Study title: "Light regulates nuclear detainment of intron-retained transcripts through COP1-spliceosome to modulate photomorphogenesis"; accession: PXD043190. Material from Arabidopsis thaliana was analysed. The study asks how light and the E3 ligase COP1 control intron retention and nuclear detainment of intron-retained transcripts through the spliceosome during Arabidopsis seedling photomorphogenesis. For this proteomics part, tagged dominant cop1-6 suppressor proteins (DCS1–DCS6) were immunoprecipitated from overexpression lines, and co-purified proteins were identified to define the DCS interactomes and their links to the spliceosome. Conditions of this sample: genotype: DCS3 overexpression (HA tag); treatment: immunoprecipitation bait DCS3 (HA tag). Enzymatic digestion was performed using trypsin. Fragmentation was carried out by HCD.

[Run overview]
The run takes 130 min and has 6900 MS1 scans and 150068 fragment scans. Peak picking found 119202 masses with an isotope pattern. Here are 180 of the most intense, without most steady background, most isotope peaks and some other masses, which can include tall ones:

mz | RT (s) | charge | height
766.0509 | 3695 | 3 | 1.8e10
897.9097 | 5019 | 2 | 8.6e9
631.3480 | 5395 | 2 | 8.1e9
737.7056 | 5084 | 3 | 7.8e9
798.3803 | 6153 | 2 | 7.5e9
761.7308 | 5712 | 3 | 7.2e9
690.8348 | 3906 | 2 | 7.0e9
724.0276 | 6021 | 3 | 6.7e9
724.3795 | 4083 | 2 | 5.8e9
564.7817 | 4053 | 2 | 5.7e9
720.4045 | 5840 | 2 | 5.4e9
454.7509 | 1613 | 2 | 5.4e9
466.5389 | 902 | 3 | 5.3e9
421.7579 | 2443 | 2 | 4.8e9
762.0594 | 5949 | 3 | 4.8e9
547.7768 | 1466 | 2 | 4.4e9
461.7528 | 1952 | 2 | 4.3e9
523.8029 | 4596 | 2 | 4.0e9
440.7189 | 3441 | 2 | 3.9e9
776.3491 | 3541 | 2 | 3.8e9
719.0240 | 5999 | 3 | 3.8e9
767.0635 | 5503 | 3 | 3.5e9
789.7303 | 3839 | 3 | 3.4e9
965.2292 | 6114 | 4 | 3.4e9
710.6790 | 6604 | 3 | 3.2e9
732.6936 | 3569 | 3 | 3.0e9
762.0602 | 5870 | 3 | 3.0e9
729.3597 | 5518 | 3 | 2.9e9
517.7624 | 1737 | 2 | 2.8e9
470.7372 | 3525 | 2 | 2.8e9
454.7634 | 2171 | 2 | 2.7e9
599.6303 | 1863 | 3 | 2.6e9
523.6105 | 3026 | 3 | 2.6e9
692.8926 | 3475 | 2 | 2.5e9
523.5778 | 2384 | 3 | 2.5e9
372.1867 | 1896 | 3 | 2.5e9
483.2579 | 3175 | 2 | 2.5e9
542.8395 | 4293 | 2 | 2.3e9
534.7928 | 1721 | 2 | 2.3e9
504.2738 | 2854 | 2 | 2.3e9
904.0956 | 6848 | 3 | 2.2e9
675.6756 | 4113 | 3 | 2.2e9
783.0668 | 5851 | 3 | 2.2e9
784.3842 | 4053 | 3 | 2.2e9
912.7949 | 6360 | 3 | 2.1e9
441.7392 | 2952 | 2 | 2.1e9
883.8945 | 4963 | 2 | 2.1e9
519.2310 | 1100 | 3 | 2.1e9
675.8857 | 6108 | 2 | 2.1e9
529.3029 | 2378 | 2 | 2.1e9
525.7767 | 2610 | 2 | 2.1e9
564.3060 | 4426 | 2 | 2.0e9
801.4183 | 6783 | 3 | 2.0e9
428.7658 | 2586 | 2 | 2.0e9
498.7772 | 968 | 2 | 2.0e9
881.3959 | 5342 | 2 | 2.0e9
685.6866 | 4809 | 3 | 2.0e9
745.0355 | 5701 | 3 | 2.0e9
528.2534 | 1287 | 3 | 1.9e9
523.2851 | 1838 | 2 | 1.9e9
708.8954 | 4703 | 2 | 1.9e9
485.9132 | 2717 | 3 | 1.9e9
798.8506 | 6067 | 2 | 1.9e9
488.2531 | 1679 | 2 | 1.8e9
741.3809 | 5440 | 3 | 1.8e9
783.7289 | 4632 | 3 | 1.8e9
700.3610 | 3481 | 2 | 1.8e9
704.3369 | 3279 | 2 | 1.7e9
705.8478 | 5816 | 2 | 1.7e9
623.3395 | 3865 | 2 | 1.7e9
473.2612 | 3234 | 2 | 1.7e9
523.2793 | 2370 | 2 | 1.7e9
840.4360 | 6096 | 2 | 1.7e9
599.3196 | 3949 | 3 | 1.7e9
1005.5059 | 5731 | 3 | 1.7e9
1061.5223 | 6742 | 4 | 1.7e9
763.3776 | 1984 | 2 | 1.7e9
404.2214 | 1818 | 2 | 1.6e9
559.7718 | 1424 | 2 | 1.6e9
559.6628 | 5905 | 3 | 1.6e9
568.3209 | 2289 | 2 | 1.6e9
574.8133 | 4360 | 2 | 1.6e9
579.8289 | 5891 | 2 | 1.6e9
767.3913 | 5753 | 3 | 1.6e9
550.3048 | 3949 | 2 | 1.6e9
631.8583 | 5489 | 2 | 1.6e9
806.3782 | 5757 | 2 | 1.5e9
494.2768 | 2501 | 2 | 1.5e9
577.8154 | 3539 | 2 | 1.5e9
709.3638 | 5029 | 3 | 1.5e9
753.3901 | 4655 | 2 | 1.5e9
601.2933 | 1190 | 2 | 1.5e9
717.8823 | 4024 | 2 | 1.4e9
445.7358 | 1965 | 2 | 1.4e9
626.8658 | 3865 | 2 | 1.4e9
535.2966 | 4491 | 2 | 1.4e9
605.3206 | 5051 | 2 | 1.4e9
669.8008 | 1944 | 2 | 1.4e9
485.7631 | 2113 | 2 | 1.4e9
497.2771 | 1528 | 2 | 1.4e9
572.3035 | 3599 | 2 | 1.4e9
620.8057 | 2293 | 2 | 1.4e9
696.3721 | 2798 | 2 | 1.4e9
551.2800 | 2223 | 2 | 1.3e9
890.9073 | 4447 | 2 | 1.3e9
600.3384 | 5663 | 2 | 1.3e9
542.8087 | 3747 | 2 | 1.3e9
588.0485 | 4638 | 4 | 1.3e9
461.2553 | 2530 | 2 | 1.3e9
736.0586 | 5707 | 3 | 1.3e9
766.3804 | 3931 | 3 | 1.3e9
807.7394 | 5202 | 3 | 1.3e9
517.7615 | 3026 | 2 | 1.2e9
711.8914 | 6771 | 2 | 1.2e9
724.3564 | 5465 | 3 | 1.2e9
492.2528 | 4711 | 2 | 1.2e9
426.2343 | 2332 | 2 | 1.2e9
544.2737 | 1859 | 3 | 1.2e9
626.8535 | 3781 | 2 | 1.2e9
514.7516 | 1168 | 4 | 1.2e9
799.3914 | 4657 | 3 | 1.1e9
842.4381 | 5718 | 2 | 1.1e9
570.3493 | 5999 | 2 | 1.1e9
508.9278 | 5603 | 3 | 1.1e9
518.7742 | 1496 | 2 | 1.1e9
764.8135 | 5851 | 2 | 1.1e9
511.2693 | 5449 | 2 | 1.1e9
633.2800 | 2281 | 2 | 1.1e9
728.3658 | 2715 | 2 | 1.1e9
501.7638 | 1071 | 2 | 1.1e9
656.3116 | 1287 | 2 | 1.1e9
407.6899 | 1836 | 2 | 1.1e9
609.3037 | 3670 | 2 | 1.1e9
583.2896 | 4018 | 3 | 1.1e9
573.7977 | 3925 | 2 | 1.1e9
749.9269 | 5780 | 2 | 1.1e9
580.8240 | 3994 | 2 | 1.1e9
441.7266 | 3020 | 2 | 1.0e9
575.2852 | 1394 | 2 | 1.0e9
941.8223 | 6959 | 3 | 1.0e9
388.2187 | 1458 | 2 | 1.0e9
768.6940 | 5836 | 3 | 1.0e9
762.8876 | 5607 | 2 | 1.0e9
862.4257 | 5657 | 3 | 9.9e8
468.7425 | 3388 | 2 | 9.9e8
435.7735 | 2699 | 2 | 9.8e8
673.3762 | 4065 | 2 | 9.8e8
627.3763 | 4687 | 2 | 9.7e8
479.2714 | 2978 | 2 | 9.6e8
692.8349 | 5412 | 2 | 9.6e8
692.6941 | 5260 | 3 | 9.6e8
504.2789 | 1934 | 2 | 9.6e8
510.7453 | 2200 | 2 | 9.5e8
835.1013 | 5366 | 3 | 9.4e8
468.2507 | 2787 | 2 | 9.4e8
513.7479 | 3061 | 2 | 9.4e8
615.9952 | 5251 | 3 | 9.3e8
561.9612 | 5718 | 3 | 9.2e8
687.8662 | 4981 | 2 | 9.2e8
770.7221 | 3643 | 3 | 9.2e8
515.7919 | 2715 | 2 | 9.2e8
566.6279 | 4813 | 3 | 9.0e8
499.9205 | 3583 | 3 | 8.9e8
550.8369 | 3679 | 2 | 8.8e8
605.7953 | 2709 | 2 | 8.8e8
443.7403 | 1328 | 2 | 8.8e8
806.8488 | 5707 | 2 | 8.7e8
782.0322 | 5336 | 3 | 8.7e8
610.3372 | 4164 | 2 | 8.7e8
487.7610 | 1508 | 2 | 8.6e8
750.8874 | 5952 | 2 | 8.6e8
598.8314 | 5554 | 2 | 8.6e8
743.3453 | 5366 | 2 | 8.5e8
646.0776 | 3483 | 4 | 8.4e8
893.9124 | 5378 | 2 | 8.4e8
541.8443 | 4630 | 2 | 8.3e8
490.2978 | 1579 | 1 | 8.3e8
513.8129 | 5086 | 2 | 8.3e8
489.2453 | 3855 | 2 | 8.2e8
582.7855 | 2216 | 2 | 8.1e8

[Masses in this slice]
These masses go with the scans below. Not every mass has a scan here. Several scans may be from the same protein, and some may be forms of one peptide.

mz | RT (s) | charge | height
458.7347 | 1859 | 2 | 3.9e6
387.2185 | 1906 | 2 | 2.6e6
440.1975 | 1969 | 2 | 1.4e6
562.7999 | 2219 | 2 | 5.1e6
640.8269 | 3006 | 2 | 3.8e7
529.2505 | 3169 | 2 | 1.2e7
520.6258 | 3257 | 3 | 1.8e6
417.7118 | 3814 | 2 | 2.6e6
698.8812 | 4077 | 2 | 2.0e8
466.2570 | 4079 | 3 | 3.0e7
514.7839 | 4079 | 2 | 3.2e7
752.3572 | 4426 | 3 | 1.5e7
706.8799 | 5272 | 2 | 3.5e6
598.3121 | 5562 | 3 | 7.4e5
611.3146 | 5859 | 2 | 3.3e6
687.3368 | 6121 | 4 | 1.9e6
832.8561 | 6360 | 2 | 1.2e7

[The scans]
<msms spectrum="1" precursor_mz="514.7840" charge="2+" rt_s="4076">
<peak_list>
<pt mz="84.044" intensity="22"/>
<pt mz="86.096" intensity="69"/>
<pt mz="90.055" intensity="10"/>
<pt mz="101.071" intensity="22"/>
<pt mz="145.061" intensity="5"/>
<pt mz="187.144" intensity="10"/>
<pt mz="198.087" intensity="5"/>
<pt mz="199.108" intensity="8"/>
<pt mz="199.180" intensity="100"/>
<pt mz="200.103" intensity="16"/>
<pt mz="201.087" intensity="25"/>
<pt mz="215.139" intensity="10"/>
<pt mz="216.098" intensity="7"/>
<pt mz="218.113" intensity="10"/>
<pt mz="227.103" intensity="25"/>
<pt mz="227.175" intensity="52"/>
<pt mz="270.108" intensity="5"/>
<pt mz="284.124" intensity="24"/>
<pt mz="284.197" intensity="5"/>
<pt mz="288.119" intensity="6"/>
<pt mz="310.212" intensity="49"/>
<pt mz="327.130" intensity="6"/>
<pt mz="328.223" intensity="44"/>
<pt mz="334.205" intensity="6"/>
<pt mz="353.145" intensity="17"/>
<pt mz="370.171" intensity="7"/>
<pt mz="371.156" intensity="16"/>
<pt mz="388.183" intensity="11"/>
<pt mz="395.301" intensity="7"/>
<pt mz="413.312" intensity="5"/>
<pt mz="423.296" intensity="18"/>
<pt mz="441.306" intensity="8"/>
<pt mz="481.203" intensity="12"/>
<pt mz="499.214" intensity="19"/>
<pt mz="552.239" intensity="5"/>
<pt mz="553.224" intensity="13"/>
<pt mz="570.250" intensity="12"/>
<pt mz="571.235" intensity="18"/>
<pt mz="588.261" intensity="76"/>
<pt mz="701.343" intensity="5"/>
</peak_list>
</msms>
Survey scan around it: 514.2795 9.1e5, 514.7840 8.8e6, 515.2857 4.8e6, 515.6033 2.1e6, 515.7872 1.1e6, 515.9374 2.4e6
Annotated peaks: 84.044 immonium E-H2O, 86.096 immonium L/I, 90.055 y1, 101.071 immonium Q, 145.061 internal-GS, 187.144 internal-IT-CO, 198.087 internal-SQ-H2O, 199.108 internal-PE-CO, 199.180 a2, 200.103 y2-H2O, 201.087 y2-NH3, 215.139 internal-IT, 216.098 internal-SQ, 218.113 y2, 227.103 internal-PE, 227.175 b2, 284.124 internal-PEG, 288.119 y3-NH3, 310.212 b3-H2O, 328.223 b3, 371.156 internal-PEGS, 413.312 a4, 423.296 b4-H2O, 441.306 b4, 499.214 internal-PEGSQ, 570.250 y6-H2O, 571.235 y6-NH3, 588.261 y6, 701.343 y7
Peptide candidates:
  LITLPEGSQA: almost certain
Protein: PGR5-like protein 1A, chloroplastic (PGRL1A, Q8H112)

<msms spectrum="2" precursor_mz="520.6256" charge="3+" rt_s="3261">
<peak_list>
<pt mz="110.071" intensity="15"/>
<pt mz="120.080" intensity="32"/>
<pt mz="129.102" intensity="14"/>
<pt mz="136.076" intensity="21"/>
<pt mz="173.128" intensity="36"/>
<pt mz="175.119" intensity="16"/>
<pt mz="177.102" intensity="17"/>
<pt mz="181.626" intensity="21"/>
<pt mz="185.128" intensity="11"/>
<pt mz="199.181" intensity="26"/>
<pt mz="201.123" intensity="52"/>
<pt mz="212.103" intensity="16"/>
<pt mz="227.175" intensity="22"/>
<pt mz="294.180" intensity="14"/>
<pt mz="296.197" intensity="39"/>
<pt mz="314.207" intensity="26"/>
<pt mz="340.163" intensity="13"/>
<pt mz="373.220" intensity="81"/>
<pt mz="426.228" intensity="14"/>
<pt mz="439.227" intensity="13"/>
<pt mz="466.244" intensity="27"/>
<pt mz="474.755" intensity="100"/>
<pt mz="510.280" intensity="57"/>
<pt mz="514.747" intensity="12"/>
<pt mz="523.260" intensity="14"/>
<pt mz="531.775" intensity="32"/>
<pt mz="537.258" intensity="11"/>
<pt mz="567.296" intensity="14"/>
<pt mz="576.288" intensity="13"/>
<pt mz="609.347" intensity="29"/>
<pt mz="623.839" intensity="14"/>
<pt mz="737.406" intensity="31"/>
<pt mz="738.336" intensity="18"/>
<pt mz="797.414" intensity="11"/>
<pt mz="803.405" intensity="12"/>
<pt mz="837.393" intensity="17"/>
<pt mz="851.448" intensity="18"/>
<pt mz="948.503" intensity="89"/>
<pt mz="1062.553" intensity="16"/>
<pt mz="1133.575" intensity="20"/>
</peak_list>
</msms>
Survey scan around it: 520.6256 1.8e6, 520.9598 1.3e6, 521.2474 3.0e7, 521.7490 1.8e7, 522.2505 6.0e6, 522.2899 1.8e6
Annotated peaks: 110.071 immonium H, 173.128 a2, 175.119 y1, 185.128 internal-LA, 199.181 internal-LL-CO, 201.123 b2, 212.103 internal-NP, 227.175 internal-LL, 296.197 b3-H2O, 314.207 b3, 340.163 internal-PNQ, 373.220 y3, 426.228 y7(2+), 439.227 internal-PNQV, 466.244 y8-NH3(2+), 474.755 y8(2+), 510.280 y4, 523.260 y9-NH3(2+), 531.775 y9(2+), 567.296 y10(2+), 576.288 internal-PNQVH, 609.347 y5, 623.839 y11(2+), 737.406 y6, 851.448 y7, 948.503 y8, 1062.553 y9, 1133.575 y10
Peptide candidates:
  ISLLANPNQVHPTR: almost certain
Protein: Inositol phosphorylceramide glucuronosyltransferase 1 (IPUT1, Q8GWB7)

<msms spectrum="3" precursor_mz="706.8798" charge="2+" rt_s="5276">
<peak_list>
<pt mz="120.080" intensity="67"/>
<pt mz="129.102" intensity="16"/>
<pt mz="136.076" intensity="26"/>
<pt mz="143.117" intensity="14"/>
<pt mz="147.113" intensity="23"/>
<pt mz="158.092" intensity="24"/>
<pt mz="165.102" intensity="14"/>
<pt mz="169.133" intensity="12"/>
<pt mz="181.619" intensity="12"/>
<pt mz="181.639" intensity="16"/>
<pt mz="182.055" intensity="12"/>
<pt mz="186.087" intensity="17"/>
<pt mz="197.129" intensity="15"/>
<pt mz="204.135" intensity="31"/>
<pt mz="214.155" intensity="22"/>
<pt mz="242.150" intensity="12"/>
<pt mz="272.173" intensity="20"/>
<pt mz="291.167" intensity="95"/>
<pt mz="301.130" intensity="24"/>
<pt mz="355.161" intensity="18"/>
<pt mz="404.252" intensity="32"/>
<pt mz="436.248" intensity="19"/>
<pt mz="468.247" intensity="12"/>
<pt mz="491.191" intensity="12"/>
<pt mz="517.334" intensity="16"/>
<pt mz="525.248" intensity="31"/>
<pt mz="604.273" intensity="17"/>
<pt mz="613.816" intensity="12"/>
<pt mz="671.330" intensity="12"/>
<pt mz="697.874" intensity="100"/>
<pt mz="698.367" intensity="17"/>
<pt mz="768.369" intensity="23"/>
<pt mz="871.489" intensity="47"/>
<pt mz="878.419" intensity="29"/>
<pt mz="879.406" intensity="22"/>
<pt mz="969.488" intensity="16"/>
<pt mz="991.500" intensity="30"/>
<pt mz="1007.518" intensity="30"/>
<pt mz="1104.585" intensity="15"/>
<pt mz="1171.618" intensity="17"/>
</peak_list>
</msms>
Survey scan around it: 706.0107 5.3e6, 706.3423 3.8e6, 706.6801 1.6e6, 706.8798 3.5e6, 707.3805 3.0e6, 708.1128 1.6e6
Annotated peaks: 120.080 immonium F, 129.102 y1-H2O, 147.113 y1, 204.135 y2, 214.155 a2, 242.150 b2, 291.167 y3, 301.130 internal-FH(+15.99), 355.161 internal-PEQ, 404.252 y4, 436.248 y8(2+), 468.247 internal-PEQL, 517.334 y5, 525.248 b4-NH3, 697.874 prec-H2O(2+), 698.367 prec-NH3(2+), 768.369 b6, 871.489 y8, 878.419 b7-H2O, 879.406 b7-NH3, 991.500 b8-H2O, 1007.518 y9-NH3, 1104.585 b9-H2O, 1171.618 y10
Peptide candidates:
  QLFH(+15.99)PEQLISGK: more likely than not
Protein: Tubulin alpha-2 chain (TUBA2, B9DGT7) (or a close relative), if the peptide is right

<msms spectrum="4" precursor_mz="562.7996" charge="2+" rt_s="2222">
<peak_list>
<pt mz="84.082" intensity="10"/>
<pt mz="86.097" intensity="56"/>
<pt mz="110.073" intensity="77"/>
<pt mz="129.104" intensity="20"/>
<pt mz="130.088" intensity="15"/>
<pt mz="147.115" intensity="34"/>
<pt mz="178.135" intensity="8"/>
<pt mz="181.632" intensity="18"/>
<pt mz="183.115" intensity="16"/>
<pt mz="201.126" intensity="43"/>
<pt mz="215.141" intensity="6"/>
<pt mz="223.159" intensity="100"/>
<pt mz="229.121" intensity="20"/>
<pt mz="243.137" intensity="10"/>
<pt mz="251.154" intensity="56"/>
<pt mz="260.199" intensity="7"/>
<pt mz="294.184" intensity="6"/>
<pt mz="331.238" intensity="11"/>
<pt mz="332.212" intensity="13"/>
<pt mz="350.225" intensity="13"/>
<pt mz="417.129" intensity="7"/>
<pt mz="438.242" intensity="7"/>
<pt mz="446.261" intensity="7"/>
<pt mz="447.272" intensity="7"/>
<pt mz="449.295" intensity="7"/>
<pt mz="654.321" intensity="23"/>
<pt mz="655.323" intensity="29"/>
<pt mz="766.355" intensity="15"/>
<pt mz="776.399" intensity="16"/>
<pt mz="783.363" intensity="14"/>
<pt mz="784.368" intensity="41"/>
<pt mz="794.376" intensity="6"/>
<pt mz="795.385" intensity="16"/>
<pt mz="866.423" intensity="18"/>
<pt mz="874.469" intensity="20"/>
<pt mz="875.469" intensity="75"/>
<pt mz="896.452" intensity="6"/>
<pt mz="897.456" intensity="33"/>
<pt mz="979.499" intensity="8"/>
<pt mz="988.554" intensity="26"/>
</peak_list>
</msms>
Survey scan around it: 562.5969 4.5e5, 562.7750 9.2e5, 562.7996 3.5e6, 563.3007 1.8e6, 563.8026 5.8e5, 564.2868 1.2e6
Annotated peaks: 84.082 immonium K-NH3, 86.097 immonium L/I, 110.073 immonium H, 129.104 y1-H2O, 130.088 y1-NH3, 147.115 y1, 223.159 a2, 251.154 b2, 260.199 y2, 331.238 y3, 332.212 b3-H2O, 350.225 b3, 417.129 internal-DDDA, 446.261 y4, 449.295 b4, 794.376 b7, 874.469 y8
Peptide candidates:
  HIVVDDDALK: almost certain
Protein: Glutamate synthase 1 [NADH], chloroplastic (GLT1, Q9LV03)
Probable co-eluting peptide: EVIESEGSFK [z=2] - 229.121 b2, 294.184 y2, 438.242 y4, 654.321 y6, 783.363 y7, 896.452 y8

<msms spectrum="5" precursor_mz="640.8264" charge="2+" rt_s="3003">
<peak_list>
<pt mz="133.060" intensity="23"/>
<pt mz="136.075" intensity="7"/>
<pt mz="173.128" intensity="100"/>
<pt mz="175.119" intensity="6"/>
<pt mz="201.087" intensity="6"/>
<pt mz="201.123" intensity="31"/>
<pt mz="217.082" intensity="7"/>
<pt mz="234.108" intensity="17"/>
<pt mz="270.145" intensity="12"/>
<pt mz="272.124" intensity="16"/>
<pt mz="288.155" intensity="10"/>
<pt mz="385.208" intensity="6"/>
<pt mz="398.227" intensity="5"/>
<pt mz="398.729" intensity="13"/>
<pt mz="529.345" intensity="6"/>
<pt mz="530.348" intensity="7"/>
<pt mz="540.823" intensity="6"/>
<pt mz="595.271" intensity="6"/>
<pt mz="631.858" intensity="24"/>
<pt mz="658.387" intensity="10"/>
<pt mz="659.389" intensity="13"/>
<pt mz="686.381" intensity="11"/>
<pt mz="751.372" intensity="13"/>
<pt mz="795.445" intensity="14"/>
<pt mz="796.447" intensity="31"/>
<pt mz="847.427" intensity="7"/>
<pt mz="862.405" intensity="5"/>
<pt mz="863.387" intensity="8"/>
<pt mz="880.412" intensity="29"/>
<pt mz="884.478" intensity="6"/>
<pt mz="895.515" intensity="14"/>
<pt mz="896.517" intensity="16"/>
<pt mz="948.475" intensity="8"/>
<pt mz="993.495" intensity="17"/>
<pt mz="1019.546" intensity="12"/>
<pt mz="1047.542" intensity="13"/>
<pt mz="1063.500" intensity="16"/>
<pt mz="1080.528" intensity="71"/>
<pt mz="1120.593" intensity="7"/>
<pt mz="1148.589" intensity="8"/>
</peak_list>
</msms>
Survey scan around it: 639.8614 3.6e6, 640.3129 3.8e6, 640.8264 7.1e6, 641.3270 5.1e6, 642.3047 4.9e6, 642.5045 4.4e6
Annotated peaks: 133.060 y1, 136.075 immonium Y, 173.128 a2, 201.123 b2, 217.082 y2-NH3, 234.108 y2, 270.145 b3-H2O, 288.155 b3, 595.271 y5, 658.387 a6, 686.381 b6, 751.372 y6, 862.405 y7-H2O, 863.387 y7-NH3, 880.412 y7, 884.478 b8, 993.495 y8, 1019.546 a9, 1047.542 b9, 1063.500 y9-NH3, 1080.528 y9, 1120.593 a10, 1148.589 b10
Peptide candidates:
  SLSIERPTYTN: almost certain
Protein: Tubulin alpha-2 chain (TUBA2, B9DGT7)

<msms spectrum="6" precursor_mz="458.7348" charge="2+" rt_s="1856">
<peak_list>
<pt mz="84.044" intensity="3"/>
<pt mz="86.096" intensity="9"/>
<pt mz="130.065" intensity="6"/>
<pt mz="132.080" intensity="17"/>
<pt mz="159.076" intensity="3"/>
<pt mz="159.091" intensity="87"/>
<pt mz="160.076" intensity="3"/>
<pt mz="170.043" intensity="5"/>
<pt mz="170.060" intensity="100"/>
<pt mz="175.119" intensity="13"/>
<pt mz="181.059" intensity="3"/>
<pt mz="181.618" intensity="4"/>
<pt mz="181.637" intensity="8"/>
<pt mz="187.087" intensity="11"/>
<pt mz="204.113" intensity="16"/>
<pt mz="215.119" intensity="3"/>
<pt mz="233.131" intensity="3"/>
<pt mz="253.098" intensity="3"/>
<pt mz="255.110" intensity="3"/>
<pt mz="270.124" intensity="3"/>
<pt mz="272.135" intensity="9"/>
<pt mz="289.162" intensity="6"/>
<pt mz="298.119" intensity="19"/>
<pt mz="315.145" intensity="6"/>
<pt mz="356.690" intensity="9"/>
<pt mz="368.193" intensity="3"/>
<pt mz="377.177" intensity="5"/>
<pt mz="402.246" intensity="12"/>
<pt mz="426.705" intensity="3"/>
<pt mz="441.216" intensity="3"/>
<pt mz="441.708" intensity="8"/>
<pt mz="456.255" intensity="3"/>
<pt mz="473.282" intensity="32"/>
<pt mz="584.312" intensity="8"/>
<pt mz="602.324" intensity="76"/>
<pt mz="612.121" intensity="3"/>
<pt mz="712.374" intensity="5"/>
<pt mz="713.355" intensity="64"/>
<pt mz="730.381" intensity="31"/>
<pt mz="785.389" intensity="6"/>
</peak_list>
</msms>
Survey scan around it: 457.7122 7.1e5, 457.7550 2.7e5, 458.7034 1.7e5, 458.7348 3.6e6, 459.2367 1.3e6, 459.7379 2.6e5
Annotated peaks: 84.044 immonium E-H2O, 86.096 immonium L/I, 159.091 immonium W, 175.119 y1, 272.135 y2-NH3, 289.162 y2, 298.119 b2-NH3, 315.145 b2, 356.690 y6-H2O(2+), 402.246 y3, 456.255 y4-NH3, 473.282 y4, 584.312 y5-H2O, 602.324 y5, 712.374 y6-H2O, 713.355 y6-NH3, 730.381 y6
Peptide candidates:
  WQEALNR: almost certain
Protein: Glutamate synthase 1 [NADH], chloroplastic (GLT1, Q9LV03)

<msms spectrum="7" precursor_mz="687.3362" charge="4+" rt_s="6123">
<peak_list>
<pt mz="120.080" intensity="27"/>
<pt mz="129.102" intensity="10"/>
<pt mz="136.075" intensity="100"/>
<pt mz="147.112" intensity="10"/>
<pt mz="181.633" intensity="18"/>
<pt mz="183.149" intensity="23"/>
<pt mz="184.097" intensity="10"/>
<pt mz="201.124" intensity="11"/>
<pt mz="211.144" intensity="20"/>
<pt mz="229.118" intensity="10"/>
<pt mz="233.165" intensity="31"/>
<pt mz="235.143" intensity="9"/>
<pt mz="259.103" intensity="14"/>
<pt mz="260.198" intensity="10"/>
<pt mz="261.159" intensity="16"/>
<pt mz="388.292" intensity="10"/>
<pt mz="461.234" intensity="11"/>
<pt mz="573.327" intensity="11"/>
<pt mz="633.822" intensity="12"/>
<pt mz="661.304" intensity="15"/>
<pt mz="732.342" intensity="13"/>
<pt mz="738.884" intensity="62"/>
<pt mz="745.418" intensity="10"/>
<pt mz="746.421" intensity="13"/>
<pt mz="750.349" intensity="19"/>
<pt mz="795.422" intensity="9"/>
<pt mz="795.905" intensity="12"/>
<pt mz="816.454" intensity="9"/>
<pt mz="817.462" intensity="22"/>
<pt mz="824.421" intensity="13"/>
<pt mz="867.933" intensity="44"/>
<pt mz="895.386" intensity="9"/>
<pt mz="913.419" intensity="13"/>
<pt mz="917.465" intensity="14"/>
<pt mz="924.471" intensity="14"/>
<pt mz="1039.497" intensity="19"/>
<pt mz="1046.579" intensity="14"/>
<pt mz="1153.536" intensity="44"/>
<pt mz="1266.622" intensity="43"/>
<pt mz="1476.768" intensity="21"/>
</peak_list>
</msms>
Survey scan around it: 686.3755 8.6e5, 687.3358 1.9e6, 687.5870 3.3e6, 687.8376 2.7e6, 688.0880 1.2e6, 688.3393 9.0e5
Annotated peaks: 120.080 immonium F, 129.102 y1-H2O, 136.075 immonium Y, 147.112 y1, 183.149 internal-PI-CO, 211.144 internal-PI, 233.165 a2, 259.103 internal-SGN, 260.198 y2, 261.159 b2, 388.292 y3, 461.234 b4, 633.822 y10(2+), 661.304 b6-H2O, 732.342 b7-H2O, 738.884 y12(2+), 750.349 b7, 795.422 y6, 795.905 y13(2+), 824.421 y14(2+), 867.933 y15(2+), 895.386 b8-H2O, 913.419 b8, 917.465 y16(2+), 924.471 y7, 1039.497 y8, 1153.536 y9, 1266.622 y10, 1476.768 y12
Peptide candidates:
  FLEASMAYVSGNPILNDEEYDKLK: almost certain
Protein: PGR5-like protein 1A, chloroplastic (PGRL1A, Q8H112)

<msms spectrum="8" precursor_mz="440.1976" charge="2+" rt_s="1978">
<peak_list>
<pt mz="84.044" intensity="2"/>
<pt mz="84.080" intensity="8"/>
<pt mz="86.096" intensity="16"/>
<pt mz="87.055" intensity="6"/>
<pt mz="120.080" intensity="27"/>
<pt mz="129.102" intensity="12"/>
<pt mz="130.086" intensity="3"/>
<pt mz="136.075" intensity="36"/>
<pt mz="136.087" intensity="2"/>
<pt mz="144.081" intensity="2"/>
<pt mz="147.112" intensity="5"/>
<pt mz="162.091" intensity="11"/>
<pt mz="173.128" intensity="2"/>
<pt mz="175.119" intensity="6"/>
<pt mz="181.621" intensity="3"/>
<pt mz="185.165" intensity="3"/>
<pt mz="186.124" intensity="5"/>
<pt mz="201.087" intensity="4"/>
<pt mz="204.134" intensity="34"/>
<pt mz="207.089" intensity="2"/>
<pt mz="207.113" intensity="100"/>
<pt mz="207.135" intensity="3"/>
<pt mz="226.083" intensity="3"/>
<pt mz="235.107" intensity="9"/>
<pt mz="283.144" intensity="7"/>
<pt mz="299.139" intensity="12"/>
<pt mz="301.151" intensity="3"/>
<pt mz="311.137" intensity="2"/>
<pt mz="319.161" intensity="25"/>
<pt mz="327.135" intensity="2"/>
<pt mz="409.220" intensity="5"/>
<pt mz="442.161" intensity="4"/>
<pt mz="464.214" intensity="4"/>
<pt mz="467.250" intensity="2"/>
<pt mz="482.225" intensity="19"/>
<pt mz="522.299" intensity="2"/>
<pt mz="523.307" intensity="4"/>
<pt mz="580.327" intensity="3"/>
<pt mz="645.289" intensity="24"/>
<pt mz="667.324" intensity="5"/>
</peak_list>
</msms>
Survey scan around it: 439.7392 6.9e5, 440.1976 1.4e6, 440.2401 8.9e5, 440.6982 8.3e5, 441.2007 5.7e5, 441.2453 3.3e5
Annotated peaks: 84.080 immonium K-NH3, 120.080 immonium F, 129.102 y1-H2O, 130.086 y1-NH3, 136.075 immonium Y, 147.112 y1, 186.124 y2-H2O, 204.134 y2, 207.113 a2, 235.107 b2, 283.144 internal-FY-CO, 299.139 internal-YY-CO, 301.151 y3-H2O, 311.137 internal-FY, 319.161 y3, 327.135 internal-YY, 442.161 internal-YYD, 464.214 y4-H2O, 482.225 y4, 645.289 y5
Peptide candidates:
  SFYYDGK: almost certain
Protein: PGR5-like protein 1A, chloroplastic (PGRL1A, Q8H112)

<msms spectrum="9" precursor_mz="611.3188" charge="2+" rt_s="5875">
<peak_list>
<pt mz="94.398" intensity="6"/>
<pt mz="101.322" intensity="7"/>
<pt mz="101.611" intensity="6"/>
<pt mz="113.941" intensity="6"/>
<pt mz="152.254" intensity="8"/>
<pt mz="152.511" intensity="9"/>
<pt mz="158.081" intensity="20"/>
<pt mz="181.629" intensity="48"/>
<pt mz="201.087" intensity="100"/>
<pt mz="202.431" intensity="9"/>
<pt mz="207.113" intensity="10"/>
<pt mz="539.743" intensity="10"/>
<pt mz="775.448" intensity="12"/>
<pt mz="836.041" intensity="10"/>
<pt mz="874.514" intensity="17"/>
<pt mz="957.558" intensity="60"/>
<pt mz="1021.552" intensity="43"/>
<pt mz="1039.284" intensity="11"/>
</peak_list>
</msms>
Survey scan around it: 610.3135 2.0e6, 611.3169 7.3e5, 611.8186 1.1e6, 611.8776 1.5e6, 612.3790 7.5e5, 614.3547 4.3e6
Annotated peaks: 201.087 b2, 1021.552 y8
Peptide candidates:
  AESFVDNKRR: about even
Protein: T-complex protein 1 subunit delta (CCT4, Q9LV21), if the peptide is right

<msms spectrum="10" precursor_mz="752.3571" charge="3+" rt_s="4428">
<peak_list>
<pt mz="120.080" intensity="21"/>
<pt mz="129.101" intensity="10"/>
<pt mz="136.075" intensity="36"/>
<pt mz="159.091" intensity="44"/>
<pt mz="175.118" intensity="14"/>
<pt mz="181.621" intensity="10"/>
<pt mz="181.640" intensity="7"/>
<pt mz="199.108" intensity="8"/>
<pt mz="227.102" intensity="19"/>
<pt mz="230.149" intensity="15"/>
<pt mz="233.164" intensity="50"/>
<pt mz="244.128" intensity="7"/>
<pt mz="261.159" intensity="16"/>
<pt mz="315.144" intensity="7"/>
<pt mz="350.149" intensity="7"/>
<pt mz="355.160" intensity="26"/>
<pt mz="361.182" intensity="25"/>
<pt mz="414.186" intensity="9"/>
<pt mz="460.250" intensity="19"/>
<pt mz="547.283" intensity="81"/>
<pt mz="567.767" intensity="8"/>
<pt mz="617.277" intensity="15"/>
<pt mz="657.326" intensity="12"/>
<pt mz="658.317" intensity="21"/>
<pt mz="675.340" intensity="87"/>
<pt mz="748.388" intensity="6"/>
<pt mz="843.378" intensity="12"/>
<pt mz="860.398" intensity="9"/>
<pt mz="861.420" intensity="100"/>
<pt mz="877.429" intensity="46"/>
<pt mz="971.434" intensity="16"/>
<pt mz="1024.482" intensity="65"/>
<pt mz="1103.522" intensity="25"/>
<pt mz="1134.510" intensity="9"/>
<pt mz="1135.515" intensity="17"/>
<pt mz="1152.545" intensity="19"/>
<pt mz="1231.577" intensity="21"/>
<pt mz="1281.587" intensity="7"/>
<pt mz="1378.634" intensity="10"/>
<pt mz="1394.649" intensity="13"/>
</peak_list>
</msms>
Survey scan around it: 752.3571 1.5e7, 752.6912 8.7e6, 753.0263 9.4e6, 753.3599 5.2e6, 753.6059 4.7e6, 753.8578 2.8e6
Annotated peaks: 120.080 immonium F, 136.075 immonium Y, 159.091 immonium W, 175.118 y1, 199.108 internal-EP-CO, 227.102 internal-EP, 230.149 internal-TK, 233.164 a2, 244.128 internal-SVG, 261.159 b2, 315.144 internal-WQ, 350.149 internal-YW, 355.160 internal-PEQ, 361.182 y3, 460.250 y4, 547.283 y5, 567.767 y9-H2O(2+), 657.326 y6-H2O, 658.317 y6-NH3, 675.340 y6, 748.388 b6, 860.398 b7-NH3, 861.420 y7, 877.429 b7, 1024.482 y8, 1103.522 b9, 1135.515 y9-NH3, 1152.545 y9, 1231.577 b10, 1281.587 y10, 1378.634 y11, 1394.649 b11
Peptide candidates:
  FITKEEEPEQYWQSVGER: almost certain
Protein: Transmembrane protein (Q8L8Q5)

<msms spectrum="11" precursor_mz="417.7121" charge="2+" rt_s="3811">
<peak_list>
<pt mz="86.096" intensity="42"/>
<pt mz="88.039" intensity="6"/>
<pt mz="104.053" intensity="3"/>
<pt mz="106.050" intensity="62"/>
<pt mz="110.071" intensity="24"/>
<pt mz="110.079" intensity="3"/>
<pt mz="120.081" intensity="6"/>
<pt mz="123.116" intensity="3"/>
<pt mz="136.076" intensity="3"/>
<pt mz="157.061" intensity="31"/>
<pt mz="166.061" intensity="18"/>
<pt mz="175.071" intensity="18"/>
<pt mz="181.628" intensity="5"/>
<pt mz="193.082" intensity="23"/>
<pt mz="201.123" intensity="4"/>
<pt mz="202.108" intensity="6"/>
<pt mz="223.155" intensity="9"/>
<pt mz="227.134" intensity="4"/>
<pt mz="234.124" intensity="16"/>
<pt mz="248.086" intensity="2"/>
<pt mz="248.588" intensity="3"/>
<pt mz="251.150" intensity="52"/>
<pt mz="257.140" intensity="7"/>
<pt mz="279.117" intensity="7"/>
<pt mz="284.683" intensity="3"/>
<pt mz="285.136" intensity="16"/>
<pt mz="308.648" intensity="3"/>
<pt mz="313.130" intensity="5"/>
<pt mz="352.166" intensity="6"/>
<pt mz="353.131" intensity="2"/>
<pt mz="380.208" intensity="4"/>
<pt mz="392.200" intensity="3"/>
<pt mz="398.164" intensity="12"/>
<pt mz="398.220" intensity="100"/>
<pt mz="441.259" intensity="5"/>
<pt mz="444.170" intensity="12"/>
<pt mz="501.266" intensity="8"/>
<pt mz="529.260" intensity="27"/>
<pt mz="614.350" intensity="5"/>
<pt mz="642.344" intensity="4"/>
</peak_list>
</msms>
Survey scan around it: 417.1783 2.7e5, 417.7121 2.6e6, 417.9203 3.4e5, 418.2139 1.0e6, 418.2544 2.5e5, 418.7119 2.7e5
Annotated peaks: 86.096 immonium L/I, 88.039 y1-H2O, 104.053 immonium M, 106.050 y1, 110.071 immonium H, 120.081 immonium F, 175.071 y2-H2O, 193.082 y2, 201.123 internal-LS, 223.155 a2, 251.150 b2, 257.140 internal-HF-CO, 279.117 internal-FM, 285.136 internal-HF, 352.166 y6-H2O(2+), 380.208 b3-H2O, 392.200 internal-FML, 398.220 b3, 501.266 a4, 529.260 b4, 614.350 a5, 642.344 b5
Peptide candidates:
  IHFMLSS: highly likely
Protein: Tubulin alpha-2 chain (TUBA2, B9DGT7) (or a close relative)

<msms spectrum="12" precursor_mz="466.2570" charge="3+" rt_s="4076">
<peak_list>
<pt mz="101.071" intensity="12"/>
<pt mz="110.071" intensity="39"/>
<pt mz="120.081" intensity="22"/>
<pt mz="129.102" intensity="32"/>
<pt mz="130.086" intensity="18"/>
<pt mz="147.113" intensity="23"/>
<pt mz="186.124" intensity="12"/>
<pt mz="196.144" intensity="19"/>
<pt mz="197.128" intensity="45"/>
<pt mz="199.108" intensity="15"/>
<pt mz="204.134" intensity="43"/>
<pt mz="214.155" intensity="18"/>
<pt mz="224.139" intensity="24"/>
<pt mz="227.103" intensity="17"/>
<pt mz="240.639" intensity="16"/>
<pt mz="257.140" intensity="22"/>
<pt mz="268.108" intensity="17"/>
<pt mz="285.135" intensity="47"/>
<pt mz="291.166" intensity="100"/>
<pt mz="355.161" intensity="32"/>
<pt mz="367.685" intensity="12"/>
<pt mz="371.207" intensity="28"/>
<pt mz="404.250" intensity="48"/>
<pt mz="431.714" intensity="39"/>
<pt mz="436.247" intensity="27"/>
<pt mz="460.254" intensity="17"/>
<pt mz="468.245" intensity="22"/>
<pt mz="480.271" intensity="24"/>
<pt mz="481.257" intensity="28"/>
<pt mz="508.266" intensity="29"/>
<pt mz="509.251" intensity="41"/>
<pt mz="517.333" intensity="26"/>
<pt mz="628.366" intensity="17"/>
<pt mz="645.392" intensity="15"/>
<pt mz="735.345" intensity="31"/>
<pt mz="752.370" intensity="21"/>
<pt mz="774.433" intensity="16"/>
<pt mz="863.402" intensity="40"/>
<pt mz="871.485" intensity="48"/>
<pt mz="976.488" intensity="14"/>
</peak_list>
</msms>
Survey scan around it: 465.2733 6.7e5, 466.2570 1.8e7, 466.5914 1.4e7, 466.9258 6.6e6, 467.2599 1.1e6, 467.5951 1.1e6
Annotated peaks: 101.071 a1, 110.071 immonium H, 120.081 immonium F, 129.102 y1-H2O, 130.086 y1-NH3, 147.113 y1, 186.124 y2-H2O, 199.108 internal-PE-CO, 204.134 y2, 214.155 a2, 224.139 b2-H2O, 227.103 internal-PE, 257.140 internal-FH-CO, 285.135 internal-FH, 291.166 y3, 355.161 internal-PEQ, 367.685 b6-H2O(2+), 371.207 b3-H2O, 404.250 y4, 431.714 b7-H2O(2+), 436.247 y8(2+), 460.254 prec-H2O(3+), 468.245 internal-PEQL, 508.266 b4-H2O, 509.251 b4-NH3, 517.333 y5, 628.366 y6-NH3, 645.392 y6, 735.345 b6-NH3, 752.370 b6, 774.433 y7, 863.402 b7-NH3, 871.485 y8, 976.488 b8-NH3
Peptide candidates:
  QLFHPEQLISGK: almost certain
Protein: Tubulin alpha-2 chain (TUBA2, B9DGT7) (or a close relative)

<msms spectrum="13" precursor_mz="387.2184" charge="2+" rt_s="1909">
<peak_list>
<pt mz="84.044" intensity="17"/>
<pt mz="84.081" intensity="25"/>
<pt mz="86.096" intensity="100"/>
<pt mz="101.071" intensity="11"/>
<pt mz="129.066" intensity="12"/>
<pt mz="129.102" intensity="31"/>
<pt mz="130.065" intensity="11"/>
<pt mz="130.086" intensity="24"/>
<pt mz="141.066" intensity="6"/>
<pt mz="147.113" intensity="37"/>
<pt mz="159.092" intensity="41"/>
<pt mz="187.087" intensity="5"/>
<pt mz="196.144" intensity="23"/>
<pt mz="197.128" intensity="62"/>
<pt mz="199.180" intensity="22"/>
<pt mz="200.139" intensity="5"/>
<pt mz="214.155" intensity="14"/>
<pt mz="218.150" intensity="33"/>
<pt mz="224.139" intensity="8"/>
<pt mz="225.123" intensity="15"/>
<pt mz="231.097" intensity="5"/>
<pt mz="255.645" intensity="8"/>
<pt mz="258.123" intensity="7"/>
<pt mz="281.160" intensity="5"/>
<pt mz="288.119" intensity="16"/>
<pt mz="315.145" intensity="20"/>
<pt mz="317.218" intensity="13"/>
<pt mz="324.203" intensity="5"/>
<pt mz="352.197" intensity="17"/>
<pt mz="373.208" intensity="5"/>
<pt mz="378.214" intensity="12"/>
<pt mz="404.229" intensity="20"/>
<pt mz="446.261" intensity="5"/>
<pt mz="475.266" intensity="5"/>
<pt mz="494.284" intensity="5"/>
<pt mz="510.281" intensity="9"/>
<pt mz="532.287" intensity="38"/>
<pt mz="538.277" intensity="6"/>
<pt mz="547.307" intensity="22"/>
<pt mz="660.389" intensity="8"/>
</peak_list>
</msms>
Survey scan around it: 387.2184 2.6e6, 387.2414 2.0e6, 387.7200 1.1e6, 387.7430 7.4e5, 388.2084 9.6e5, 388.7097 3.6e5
Annotated peaks: 84.044 immonium Q-NH3, 84.081 immonium K-NH3, 86.096 immonium L/I, 101.071 a1, 129.066 internal-GA, 129.102 y1-H2O, 130.086 y1-NH3, 147.113 y1, 159.092 immonium W, 200.139 y2-H2O, 214.155 a2, 218.150 y2, 224.139 b2-H2O, 225.123 b2-NH3, 258.123 internal-AW, 281.160 b3-H2O, 315.145 internal-GAW, 352.197 b4-H2O, 378.214 prec-H2O(2+), 404.229 y3, 475.266 y4, 532.287 y5, 538.277 b5-H2O
Peptide candidates:
  QLGAWAK: almost certain
Protein: T-complex protein 1 subunit delta (CCT4, Q9LV21)

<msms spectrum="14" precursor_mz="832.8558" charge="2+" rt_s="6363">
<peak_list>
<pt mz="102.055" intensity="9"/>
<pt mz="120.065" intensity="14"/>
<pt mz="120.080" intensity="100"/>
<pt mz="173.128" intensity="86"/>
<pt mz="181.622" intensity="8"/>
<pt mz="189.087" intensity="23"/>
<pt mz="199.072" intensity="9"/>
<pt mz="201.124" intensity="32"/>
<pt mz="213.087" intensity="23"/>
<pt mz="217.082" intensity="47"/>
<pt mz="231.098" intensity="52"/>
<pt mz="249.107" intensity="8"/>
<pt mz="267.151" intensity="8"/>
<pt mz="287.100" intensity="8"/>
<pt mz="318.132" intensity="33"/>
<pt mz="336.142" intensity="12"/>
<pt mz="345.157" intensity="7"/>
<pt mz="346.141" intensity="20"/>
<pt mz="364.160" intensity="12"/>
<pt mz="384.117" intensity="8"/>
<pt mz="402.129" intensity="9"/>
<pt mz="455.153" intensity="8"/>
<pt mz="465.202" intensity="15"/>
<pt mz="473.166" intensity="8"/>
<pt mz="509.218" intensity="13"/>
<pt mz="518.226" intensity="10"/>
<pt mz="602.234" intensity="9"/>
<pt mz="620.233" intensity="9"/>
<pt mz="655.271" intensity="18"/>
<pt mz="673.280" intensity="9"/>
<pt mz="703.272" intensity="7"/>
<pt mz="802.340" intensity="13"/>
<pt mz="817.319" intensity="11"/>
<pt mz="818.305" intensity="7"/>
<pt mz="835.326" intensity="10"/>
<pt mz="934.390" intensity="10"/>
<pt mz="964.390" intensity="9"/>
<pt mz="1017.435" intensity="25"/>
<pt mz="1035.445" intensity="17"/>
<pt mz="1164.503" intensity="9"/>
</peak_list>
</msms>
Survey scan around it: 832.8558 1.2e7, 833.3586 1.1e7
Annotated peaks: 102.055 y1-H2O, 120.065 y1, 120.080 immonium F, 173.128 a2, 189.087 internal-SE-CO, 199.072 internal-SE-H2O, 201.124 b2, 217.082 internal-SE, 231.098 y2-H2O, 249.107 y2, 287.100 internal-GGGD, 318.132 y3-H2O, 336.142 y3, 465.202 y4-H2O, 602.234 b7, 655.271 b8-H2O, 673.280 b8, 802.340 b9-H2O, 934.390 b10, 1017.435 b11-H2O, 1035.445 b11, 1164.503 b12-H2O
Peptide candidates:
  TVGGGDDAFNTFFSET: almost certain
Protein: Tubulin alpha-2 chain (TUBA2, B9DGT7) (or a close relative)

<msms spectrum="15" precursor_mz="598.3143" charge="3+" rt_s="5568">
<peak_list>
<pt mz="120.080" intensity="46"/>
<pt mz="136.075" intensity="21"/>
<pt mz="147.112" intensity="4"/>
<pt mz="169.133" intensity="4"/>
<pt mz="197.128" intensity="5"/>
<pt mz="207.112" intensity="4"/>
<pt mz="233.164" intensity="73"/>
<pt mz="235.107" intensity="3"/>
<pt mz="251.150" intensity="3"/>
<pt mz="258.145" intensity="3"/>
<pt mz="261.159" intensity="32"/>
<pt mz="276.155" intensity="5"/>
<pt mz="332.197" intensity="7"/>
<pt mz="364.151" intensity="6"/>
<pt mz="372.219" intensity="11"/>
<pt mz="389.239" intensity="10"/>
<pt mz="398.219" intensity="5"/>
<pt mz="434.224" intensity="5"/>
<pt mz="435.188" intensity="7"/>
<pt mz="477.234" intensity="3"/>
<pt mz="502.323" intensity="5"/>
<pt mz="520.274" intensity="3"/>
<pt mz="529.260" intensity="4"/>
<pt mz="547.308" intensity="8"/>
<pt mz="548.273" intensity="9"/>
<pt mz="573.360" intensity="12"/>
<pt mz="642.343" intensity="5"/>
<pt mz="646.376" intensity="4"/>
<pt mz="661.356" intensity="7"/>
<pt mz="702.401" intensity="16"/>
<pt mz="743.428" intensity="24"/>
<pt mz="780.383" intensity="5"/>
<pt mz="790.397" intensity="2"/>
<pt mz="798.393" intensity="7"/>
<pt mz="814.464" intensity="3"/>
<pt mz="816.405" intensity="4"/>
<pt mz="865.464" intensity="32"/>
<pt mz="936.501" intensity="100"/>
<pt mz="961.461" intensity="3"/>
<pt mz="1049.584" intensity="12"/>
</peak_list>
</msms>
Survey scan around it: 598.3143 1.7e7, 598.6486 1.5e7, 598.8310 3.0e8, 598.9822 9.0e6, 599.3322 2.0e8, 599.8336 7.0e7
Relative to scan 11, this peptide measures about 958.51 Da heavier. Shared peaks include scan 11's b2, b3, b4 and b5.
Annotated peaks: 120.080 immonium F, 136.075 immonium Y, 147.112 y1, 251.150 b2, 258.145 y2-H2O, 276.155 y2, 372.219 y7(2+), 398.219 b3, 434.224 y4, 529.260 b4, 547.308 y5, 642.343 b5, 646.376 y6, 743.428 y7, 798.393 b7-H2O, 814.464 y8, 816.405 b7, 961.461 b8-H2O
Peptide candidates:
  IHFMLSSYAPVISAEK: almost certain
Protein: Tubulin alpha-2 chain (TUBA2, B9DGT7) (or a close relative)

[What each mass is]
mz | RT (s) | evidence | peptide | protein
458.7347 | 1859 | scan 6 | WQEALNR | GLT1
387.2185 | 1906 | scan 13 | QLGAWAK | CCT4
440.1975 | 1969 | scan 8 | SFYYDGK | PGRL1A
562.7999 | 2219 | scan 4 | HIVVDDDALK | GLT1
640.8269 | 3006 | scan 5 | SLSIERPTYTN | TUBA2
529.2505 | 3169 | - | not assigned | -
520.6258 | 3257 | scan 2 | ISLLANPNQVHPTR | IPUT1
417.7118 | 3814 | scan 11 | IHFMLSS | TUBA2 (or a close relative)
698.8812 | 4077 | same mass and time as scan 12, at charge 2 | QLFHPEQLISGK | TUBA2 (or a close relative)
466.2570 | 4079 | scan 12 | QLFHPEQLISGK | TUBA2 (or a close relative)
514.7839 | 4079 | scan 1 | LITLPEGSQA | PGRL1A
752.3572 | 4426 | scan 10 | FITKEEEPEQYWQSVGER | Transmembrane protein (Q8L8Q5)
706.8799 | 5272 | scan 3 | QLFH(+15.99)PEQLISGK (uncertain) | TUBA2 (or a close relative), if the peptide is right
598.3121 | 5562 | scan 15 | IHFMLSSYAPVISAEK | TUBA2 (or a close relative)
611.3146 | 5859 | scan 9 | AESFVDNKRR (only a guess) | CCT4, if the peptide is right
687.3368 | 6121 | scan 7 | FLEASMAYVSGNPILNDEEYDKLK | PGRL1A
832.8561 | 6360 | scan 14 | TVGGGDDAFNTFFSET | TUBA2 (or a close relative)

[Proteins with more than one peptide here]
- Scans 1, 7 and 8: 3 peptides of PGR5-like protein 1A, chloroplastic (PGRL1A, Q8H112). These scans cover residues 105-111, 143-166 and 315-324 of its 324 residues.
- Scans 4 and 6: 2 peptides of Glutamate synthase 1 [NADH], chloroplastic (GLT1, Q9LV03). These scans cover residues 523-532 and 1778-1784 of its 2208 residues.
- Scans 5, 11, 12, 14 and 15: 5 peptides of Tubulin alpha-2 chain (TUBA2, B9DGT7). These scans cover residues 41-56, 85-96, 216-226 and 265-280 of its 450 residues. 4 of the peptides could also come from a close relative. Scan 3 may belong here too.